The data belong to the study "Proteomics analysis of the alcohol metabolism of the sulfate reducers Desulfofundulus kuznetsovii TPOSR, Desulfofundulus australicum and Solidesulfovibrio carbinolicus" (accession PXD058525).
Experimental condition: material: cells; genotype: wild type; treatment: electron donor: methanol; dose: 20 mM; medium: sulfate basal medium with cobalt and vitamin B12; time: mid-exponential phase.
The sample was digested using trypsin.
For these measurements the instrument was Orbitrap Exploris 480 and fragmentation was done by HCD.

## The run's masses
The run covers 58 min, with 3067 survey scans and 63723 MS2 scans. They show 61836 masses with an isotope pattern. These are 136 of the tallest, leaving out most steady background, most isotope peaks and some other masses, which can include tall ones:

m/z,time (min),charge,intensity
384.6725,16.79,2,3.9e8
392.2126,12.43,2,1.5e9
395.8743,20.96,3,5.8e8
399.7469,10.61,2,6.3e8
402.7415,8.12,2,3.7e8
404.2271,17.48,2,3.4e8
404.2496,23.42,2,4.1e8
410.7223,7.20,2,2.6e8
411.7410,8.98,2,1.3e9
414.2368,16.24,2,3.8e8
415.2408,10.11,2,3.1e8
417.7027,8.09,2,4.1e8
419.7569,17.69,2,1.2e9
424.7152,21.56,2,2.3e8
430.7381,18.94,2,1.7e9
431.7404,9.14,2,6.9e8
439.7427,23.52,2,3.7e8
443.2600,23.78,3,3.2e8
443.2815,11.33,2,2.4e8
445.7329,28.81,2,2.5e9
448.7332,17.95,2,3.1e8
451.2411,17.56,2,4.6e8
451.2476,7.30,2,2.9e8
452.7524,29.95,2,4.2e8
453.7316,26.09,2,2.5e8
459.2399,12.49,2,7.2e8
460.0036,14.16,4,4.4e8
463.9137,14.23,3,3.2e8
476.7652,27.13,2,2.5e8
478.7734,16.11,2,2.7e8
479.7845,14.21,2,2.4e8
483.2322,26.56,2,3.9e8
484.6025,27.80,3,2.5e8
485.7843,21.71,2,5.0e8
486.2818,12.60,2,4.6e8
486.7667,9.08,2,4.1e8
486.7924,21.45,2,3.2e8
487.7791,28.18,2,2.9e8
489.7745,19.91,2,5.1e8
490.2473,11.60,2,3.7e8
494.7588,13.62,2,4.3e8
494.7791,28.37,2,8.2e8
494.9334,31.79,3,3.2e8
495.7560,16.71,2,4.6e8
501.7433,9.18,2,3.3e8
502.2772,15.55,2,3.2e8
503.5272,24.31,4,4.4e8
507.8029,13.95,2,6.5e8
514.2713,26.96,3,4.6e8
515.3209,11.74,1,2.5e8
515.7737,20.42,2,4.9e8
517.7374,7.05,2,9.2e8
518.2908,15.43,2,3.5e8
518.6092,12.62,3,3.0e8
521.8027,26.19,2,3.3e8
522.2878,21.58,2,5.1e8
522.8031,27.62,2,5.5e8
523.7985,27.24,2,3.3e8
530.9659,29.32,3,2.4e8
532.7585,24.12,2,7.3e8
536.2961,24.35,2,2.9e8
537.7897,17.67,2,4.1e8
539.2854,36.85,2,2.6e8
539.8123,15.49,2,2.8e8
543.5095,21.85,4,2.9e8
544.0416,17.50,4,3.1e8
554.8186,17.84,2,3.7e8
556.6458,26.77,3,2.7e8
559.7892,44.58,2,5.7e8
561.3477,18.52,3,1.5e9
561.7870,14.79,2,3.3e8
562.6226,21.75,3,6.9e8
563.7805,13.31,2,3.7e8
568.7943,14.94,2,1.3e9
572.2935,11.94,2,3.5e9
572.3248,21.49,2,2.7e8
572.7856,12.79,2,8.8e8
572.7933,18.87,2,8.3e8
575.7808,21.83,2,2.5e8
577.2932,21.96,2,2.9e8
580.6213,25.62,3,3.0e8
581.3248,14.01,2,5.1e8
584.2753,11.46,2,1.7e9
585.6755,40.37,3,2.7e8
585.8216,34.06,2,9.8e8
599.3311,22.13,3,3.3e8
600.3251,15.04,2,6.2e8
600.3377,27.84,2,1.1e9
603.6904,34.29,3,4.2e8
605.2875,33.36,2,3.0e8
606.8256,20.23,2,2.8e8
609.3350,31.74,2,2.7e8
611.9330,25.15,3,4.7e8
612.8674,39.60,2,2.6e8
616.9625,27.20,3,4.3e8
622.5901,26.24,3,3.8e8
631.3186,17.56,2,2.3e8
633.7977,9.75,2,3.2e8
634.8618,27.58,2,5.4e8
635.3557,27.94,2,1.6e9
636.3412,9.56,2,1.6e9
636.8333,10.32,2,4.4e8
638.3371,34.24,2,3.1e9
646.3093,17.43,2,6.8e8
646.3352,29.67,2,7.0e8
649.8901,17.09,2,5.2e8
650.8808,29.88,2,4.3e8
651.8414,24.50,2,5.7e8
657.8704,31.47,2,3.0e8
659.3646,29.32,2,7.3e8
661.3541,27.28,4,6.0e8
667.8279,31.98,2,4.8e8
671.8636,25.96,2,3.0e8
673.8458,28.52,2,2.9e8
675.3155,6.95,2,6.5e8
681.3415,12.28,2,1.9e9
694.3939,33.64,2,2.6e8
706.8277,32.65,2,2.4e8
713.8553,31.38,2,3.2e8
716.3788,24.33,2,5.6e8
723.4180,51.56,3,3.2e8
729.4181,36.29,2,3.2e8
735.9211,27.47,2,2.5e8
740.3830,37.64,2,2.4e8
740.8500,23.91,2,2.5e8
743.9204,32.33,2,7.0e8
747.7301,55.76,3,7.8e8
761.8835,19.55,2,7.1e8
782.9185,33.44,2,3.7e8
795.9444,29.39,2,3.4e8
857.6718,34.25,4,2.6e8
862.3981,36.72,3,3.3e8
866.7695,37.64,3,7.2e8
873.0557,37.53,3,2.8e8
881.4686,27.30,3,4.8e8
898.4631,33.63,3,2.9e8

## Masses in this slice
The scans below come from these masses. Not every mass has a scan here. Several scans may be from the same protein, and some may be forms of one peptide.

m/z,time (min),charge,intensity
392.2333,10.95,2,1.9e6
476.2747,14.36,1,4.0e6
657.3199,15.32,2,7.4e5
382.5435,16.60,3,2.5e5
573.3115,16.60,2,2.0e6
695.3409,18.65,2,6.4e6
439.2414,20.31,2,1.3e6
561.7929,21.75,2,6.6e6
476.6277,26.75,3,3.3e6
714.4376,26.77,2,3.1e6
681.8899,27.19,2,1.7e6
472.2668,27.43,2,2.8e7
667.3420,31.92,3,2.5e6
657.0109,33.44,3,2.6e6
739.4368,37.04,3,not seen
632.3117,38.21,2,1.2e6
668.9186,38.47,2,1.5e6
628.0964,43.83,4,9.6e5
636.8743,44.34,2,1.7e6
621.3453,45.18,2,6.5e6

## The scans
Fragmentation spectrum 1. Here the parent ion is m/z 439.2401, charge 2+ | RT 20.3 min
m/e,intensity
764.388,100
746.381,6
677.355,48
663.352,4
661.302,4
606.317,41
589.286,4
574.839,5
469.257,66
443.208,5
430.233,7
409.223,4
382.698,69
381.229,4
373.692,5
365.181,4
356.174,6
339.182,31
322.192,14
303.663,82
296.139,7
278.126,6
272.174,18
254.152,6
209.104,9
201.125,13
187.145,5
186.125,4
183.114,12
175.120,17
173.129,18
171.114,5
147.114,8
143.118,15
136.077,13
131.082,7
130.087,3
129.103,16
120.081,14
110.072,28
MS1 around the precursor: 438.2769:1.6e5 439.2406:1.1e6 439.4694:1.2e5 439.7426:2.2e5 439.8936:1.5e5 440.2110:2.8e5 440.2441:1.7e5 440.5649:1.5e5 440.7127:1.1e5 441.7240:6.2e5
Assignment: ISAHFFR (0.99)
Fragment matches: y1 175.120, y2 322.192, y3 469.257, y4 606.317, y4++ 303.663, y5 677.355, y5++ 339.182, y6 764.388, y6++ 382.698, b2 201.125, b4 409.223, y4-NH3 589.286, y6-H2O 746.381, y6-H2O++ 373.692, b2-H2O 183.114, b3-H2O 254.152, a2 173.129, a4 381.229, precursor-H2O++ 430.233, int. AH 209.104, int. SAH-H2O 278.126, int. SAH 296.139, int. AHF 356.174, int. SAHF 443.208, imm(H) 110.072, imm(F) 120.081

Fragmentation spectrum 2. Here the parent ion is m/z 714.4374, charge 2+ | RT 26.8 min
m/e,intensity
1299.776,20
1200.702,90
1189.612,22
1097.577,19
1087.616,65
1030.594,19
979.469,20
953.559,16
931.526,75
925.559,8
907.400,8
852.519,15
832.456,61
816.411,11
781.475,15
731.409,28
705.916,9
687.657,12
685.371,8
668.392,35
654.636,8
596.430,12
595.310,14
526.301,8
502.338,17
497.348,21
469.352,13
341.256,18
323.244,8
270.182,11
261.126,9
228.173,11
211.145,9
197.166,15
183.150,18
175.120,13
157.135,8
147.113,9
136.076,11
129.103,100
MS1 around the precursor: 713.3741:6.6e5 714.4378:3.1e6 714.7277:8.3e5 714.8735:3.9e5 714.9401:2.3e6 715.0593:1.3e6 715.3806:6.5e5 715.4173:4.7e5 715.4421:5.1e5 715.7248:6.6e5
Assignment: KVLGVVTGGDLLTR (0.99)
Fragment matches: y1 175.120, y4 502.338, y7 731.409, y8 832.456, y9 931.526, y10 1030.594, y11 1087.616, y12 1200.702, y13 1299.776, b2 228.173, b3 341.256, b5 497.348, b2-NH3 211.145, b3-H2O 323.244, a5 469.352, int. VLG 270.182

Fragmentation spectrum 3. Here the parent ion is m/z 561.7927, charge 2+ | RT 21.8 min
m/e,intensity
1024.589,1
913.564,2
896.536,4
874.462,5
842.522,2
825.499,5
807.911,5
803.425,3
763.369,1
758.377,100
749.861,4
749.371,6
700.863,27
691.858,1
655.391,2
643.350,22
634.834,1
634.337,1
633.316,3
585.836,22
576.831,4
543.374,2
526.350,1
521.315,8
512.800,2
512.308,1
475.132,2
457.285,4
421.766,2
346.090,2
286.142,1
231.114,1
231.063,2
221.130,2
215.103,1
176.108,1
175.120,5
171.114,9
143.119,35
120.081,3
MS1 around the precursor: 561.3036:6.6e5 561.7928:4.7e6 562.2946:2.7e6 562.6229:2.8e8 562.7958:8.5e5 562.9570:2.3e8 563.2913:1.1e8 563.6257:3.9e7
Assignment: FTAGLMQQAR (0.90)
Fragment matches: y1 175.120, y5 633.316, y7 803.425, y8 874.462, b7 749.371, b2-H2O 231.114, a2 221.130, imm(F) 120.081
Likely interfering peptide: AVDDDEQAGIEIVRR (3+, m/z 562.62): b2 171.114, b3 286.142, y4 543.374, y7 842.522, y8 913.564

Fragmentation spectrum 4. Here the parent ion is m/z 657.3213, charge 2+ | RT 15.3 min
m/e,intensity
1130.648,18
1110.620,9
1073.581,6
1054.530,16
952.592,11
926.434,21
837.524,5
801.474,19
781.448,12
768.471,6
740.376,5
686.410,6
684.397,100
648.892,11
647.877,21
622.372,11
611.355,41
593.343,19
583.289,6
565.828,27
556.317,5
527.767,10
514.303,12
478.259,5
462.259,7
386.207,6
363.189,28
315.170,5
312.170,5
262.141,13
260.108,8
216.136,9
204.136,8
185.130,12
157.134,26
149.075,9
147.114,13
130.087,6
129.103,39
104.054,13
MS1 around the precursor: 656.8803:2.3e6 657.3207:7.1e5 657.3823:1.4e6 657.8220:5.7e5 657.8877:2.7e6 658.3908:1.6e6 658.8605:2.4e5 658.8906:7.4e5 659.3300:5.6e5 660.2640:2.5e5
Assignment: MQKGEMLYEGK (0.99)
Fragment matches: y1 147.114, y2 204.136, y6 740.376, y8 926.434, y9 1054.530, y9++ 527.767, b2 260.108, y1-H2O 129.103, y1-NH3 130.087, y3-H2O 315.170, y10-NH3++ 583.289, imm(M) 104.054

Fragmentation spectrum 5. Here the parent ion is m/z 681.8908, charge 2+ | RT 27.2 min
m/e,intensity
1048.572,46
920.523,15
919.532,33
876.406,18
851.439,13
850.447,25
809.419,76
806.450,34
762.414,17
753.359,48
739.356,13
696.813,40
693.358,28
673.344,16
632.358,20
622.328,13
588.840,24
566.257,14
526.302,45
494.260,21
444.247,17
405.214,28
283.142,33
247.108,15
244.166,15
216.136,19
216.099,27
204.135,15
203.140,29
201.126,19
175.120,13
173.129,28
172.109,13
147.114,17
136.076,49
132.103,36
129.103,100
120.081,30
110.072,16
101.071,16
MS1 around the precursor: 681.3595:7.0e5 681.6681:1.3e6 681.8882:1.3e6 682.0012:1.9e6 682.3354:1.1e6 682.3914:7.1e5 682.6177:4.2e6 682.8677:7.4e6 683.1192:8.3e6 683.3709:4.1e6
Assignment: VSKELLDAAFAAK (0.99)
Fragment matches: y1 147.114, y7 693.358, y8 806.450, y9 919.532, y10 1048.572, y11++ 588.840, y12++ 632.358, b4 444.247, y1-H2O 129.103, y2-NH3 201.126, imm(F) 120.081

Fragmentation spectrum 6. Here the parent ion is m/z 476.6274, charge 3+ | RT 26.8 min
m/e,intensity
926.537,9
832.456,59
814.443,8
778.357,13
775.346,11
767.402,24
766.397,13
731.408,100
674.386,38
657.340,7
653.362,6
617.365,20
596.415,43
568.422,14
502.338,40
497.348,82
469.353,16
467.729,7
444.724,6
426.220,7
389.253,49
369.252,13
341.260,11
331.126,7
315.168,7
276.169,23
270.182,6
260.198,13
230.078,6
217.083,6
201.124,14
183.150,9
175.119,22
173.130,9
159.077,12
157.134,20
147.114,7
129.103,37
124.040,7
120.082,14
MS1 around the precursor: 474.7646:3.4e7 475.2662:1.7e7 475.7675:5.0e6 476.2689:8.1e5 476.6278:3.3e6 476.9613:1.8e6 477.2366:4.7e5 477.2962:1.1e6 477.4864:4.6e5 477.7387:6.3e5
Same neutral mass as scan 2, at another charge and at about the same time. Recurring here: that scan's b3, b5, y1, y4, y7 and y8.
Assignment: KVLGVVTGGDLLTR (0.99)
Fragment matches: y1 175.119, y2 276.169, y3 389.253, y4 502.338, y5 617.365, y6 674.386, y7 731.408, y8 832.456, b3 341.260, b5 497.348, b6 596.415, b10 926.537, y8-H2O 814.443, a5 469.353, a6 568.422, int. TG 159.077, int. VT-CO 173.130, int. VT 201.124, int. GGD 230.078, int. VLG 270.182, int. VTGG 315.168, int. TGGD 331.126, int. VLGV 369.252

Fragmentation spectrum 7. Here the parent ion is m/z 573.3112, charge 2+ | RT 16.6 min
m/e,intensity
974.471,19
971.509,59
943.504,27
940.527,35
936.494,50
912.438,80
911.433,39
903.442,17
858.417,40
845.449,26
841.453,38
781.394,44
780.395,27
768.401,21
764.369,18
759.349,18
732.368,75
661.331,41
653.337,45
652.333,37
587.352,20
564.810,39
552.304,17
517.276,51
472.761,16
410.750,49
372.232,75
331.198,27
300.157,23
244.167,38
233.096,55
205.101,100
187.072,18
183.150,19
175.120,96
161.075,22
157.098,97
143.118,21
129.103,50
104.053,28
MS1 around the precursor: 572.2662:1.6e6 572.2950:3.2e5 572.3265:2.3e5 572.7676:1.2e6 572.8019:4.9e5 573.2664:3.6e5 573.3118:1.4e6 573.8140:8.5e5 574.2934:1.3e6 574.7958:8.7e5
Assignment: GMVDREAVLR (0.99)
Fragment matches: y1 175.120, y5 587.352, y6++ 372.232, b7 759.349, b8 858.417, b9 971.509, y7-NH3 841.453, y8-NH3 940.527, a2 161.075, a9 943.504, int. EAV 300.157, imm(M) 104.053
Likely interfering peptide: TMMQASYSPK (2+, m/z 572.27): b2 233.096, y2 244.167, y3 331.198, y6 652.333, y7 780.395, y8 911.433

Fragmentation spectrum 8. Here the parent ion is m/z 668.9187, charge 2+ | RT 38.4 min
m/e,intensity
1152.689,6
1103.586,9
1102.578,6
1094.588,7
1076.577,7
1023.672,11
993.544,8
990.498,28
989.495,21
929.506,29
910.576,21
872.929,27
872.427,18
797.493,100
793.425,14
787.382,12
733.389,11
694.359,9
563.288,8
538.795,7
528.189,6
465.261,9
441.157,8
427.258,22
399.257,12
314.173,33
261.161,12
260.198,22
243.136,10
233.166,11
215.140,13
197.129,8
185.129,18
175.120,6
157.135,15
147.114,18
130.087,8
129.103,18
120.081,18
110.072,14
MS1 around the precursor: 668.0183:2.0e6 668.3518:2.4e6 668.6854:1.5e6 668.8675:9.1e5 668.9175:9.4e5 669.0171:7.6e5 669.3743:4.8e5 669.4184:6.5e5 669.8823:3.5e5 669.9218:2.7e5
Assignment: ALEIIPVEVVVR (0.90)
Fragment matches: y1 175.120, y7 797.493, y8 910.576, b2 185.129, b3 314.173, b4 427.258, a2 157.135
Likely interfering peptide: FSIRPAMADLLSHGMDLK (3+, m/z 668.02): y1 147.114, y2 260.198, y5 563.288, y7 787.382, b9 989.495, b10 1102.578

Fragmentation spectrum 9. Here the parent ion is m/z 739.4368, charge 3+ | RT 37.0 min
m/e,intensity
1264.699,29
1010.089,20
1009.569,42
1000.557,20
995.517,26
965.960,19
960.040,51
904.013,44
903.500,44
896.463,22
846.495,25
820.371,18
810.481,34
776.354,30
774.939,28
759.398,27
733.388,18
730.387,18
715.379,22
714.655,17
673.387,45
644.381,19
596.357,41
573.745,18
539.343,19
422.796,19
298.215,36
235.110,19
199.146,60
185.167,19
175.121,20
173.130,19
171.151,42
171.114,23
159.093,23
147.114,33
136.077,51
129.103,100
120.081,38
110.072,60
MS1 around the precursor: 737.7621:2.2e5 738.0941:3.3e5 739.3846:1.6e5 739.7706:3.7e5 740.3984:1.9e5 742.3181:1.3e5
Assignment: VVVLDAAGKVVGIVHDGDLLAR (0.99)
Fragment matches: y1 175.121, y6 644.381, y7 759.398, y8 896.463, y9 995.517, y12 1264.699, y15++ 774.939, y16++ 810.481, y18++ 903.500, y19++ 960.040, y20++ 1009.569, b2 199.146, b3 298.215, y13-H2O++ 673.387, y20-H2O++ 1000.557, a2 171.151, int. GI 171.114, imm(H) 110.072

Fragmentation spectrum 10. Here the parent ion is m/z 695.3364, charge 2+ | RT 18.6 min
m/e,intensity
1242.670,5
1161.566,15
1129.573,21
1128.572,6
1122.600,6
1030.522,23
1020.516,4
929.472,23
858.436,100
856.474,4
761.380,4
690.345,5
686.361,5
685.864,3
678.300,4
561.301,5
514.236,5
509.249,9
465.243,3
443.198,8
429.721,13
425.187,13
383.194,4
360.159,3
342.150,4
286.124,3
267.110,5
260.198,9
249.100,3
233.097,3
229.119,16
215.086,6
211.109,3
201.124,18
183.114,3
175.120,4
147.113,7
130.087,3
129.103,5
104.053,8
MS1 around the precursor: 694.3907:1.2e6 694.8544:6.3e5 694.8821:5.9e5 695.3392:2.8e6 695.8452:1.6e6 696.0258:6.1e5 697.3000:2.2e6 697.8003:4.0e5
Assignment: EVMTAPAETVGER (0.90)
Fragment matches: y1 175.120, y5 561.301, y6 690.345, y7 761.380, y8 858.436, y8++ 429.721, y9 929.472, y9++ 465.243, y10 1030.522, y11 1161.566, b2 229.119, b3 360.159, b2-H2O 211.109, b3-H2O 342.150, b4-H2O 443.198, b5-H2O 514.236, a2 201.124, int. MT-H2O 215.086, int. MT 233.097, imm(M) 104.053

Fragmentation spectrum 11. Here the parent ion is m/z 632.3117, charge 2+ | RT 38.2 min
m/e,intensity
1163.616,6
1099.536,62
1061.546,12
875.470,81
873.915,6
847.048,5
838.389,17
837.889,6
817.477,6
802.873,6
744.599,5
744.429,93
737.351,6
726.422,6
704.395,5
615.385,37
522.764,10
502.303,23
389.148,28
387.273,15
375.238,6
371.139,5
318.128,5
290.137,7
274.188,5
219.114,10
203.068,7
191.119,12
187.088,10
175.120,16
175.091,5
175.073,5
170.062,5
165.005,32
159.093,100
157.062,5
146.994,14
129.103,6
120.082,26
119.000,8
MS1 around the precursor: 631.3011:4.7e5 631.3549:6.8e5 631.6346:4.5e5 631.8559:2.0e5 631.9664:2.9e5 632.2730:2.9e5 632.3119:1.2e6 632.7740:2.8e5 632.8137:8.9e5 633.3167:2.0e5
Assignment: SDWMEIDLVR (0.99)
Fragment matches: y1 175.120, y2 274.188, y3 387.273, y4 502.303, y5 615.385, y6 744.429, y7 875.470, y8 1061.546, b2 203.068, b3 389.148, y6-H2O 726.422, y8-NH3++ 522.764, b3-H2O 371.139, a2 175.073, int. WM 318.128, imm(W) 159.093

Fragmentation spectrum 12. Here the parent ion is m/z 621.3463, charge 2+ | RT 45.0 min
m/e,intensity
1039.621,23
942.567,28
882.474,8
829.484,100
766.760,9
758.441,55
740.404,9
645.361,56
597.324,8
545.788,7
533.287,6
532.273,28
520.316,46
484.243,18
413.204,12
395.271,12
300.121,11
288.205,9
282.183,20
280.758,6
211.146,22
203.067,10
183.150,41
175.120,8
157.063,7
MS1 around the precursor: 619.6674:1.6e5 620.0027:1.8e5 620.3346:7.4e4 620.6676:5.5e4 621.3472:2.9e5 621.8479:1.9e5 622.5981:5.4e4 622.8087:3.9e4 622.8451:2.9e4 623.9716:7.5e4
Assignment: SDPLALLDELR (0.99)
Fragment matches: y1 175.120, y2 288.205, y4 532.273, y5 645.361, y6 758.441, y7 829.484, y8 942.567, y9 1039.621, y9++ 520.316, b2 203.067, b3 300.121, b4 413.204, b5 484.243, b6 597.324, int. PL-CO 183.150, int. PL 211.146, int. PLA 282.183, int. PLAL 395.271

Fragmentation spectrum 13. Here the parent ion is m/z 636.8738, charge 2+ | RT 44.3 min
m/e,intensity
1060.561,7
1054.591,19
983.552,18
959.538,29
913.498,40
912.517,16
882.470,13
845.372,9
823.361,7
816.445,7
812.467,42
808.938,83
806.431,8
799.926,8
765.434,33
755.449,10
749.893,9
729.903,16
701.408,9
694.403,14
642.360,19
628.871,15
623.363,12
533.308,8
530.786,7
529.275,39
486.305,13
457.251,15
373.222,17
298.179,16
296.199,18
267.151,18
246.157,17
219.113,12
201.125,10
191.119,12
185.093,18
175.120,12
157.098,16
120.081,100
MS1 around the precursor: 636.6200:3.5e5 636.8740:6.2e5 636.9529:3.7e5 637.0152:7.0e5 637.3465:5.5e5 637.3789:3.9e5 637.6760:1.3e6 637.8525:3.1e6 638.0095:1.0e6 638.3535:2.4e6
Assignment: LSLFGLLPADAR (0.99)
Fragment matches: y1 175.120, y2 246.157, y5 529.275, y6 642.360, y7 755.449, y8 812.467, y9 959.538, b2 201.125, b3-H2O 296.199, imm(F) 120.081
Likely interfering peptide: SPLLDSELAAFAAHLPTR (3+, m/z 637.02): b2 185.093, b3 298.179, y3 373.222, y4 486.305, y5 623.363, y6 694.403, y9 983.552, y10 1054.591

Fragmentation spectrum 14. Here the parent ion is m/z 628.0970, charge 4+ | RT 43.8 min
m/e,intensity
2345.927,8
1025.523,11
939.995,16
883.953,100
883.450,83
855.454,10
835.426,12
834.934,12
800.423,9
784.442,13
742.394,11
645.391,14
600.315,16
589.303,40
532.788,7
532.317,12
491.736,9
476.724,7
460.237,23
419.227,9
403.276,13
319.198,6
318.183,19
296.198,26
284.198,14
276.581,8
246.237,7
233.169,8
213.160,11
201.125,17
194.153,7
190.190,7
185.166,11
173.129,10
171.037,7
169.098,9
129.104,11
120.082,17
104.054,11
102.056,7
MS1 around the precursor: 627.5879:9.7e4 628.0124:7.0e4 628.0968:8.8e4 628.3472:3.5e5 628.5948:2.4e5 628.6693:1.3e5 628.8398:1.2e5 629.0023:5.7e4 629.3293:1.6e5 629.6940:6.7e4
Assignment: LSLFGLLPADAREEAAAALSGHTAK (0.90)
Fragment matches: y3 319.198, y6 600.315, y8 784.442, y17++ 834.934, y18++ 883.450, y18+++ 589.303, y19++ 939.995, b2 201.125, y1-H2O 129.104, b3-H2O 296.198, a2 173.129, int. PA 169.098, int. GLL 284.198, int. LFG 318.183, imm(E) 102.056, imm(F) 120.082, y18++ iso1 883.953

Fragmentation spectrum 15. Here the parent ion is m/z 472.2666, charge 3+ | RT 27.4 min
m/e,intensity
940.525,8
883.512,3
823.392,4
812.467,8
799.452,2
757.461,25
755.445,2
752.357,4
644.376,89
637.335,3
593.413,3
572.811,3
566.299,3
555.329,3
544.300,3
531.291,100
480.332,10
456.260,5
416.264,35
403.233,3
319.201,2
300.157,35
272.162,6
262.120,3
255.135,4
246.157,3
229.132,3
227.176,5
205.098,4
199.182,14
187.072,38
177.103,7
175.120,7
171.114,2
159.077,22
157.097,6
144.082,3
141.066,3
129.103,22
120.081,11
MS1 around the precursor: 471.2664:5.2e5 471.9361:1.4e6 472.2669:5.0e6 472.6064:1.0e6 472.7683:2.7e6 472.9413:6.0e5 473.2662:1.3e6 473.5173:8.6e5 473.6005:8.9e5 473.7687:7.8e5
Assignment: GVLGFGAGSLVHTAK picked at isotope +1 (0.90)
Fragment matches: y3 319.201, y4 456.260, y5 555.329, y7 755.445, y8 812.467, y9 883.512, y10 940.525, y11++ 544.300, y12++ 572.811, b2 157.097, b6 531.291, a2 129.103, int. GFG 262.120, imm(F) 120.081

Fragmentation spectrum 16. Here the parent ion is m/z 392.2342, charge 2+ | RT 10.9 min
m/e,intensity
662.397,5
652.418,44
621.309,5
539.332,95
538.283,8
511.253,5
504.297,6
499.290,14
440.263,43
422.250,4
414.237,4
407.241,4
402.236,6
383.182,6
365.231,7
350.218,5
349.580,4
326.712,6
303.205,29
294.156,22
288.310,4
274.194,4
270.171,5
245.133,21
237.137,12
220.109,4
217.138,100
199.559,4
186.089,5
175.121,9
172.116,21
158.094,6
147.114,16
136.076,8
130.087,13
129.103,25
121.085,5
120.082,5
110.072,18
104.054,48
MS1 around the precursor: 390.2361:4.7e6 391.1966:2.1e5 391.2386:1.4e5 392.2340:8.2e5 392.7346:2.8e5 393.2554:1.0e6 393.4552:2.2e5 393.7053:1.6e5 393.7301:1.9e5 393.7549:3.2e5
Assignment: MIVHGVK (0.99)
Fragment matches: y1 147.114, y3 303.205, y4 440.263, y5 539.332, y5++ 270.171, y6 652.418, y6++ 326.712, b2 245.133, b5 538.283, y1-H2O 129.103, y1-NH3 130.087, y4-H2O 422.250, a2 217.138, int. VH 237.137, int. VHG 294.156, int. IVH 350.218, int. IVHG 407.241, imm(M) 104.054, imm(H) 110.072

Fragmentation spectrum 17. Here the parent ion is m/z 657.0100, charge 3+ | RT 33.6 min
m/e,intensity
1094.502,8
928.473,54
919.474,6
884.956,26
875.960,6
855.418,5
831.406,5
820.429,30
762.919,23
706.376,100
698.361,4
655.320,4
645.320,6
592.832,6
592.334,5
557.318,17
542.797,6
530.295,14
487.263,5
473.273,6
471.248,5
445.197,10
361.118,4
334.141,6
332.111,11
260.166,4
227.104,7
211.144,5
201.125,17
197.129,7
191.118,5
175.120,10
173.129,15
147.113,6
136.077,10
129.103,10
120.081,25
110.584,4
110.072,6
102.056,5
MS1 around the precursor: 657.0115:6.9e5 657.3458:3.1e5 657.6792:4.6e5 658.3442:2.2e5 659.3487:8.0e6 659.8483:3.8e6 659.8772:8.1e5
Assignment: LSEDLPMVVEIADRPER (0.99)
Fragment matches: y1 175.120, y4 557.318, y9++ 542.797, y10++ 592.334, y12++ 706.376, y13++ 762.919, y14++ 820.429, y15++ 884.956, y16++ 928.473, b2 201.125, b4 445.197, y5-NH3 655.320, y15-H2O++ 875.960, y16-H2O++ 919.474, a2 173.129, int. LP 211.144, int. PE 227.104, int. SED 332.111, imm(E) 102.056, y10++ iso1 592.832

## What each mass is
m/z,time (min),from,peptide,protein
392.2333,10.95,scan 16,MIVHGVK,CBS domain-containing protein (A0A4P6HIX3)
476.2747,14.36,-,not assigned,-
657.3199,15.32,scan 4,MQKGEMLYEGK,purC
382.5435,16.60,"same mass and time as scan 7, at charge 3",GMVDREAVLR,CBS domain-containing protein (A0A4P6HIX3)
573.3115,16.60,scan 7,GMVDREAVLR,CBS domain-containing protein (A0A4P6HIX3)
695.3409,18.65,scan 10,EVMTAPAETVGER,CBS domain-containing protein (A0A4P6HIX3)
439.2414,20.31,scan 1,ISAHFFR,purC
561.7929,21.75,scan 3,FTAGLMQQAR,CBS domain-containing protein (A0A4P6HIX3)
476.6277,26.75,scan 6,KVLGVVTGGDLLTR,CBS domain-containing protein (A0A4P6HIX3)
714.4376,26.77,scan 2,KVLGVVTGGDLLTR,CBS domain-containing protein (A0A4P6HIX3)
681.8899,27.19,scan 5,VSKELLDAAFAAK,Chemotaxis protein CheA (A0A4V0YQE4)
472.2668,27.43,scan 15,GVLGFGAGSLVHTAK picked at isotope +1,CBS domain-containing protein (A0A4P6HIX3)
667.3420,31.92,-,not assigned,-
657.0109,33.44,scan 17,LSEDLPMVVEIADRPER,CBS domain-containing protein (A0A4P6HIX3)
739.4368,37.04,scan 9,VVVLDAAGKVVGIVHDGDLLAR,CBS domain-containing protein (A0A4P6HIX3)
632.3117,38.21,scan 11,SDWMEIDLVR,CBS domain-containing protein (A0A4P6HIX3)
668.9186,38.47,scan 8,ALEIIPVEVVVR,purC
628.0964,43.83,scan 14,LSLFGLLPADAREEAAAALSGHTAK,CBS domain-containing protein (A0A4P6HIX3)
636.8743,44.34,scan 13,LSLFGLLPADAR,CBS domain-containing protein (A0A4P6HIX3)
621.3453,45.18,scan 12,SDPLALLDELR,Chemotaxis protein CheA (A0A4V0YQE4)

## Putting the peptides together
- Scans 1, 4 and 8: 3 peptides of Phosphoribosylaminoimidazole-succinocarboxamide synthase (purC, A0A1M6IVI9, Desulfofundulus thermosubterraneus). These scans cover residues 1-11, 53-59 and 83-94 of its 234 residues.
- Scans 2, 3, 6, 7, 9, 10, 11, 13, 14, 15, 16 and 17: 11 peptides of CBS domain-containing protein (C3Y92_07730, A0A4P6HIX3, Solidesulfovibrio carbinolicus). These scans cover residues 2-11, 46-60, 64-80, 152-165, 172-209, 263-272, 303-324, 379-385 and 398-407 of its 413 residues.
- Scans 5 and 12: 2 peptides of Chemotaxis protein CheA (C3Y92_01645, A0A4V0YQE4, Solidesulfovibrio carbinolicus). These scans cover residues 82-94 and 183-193 of its 717 residues.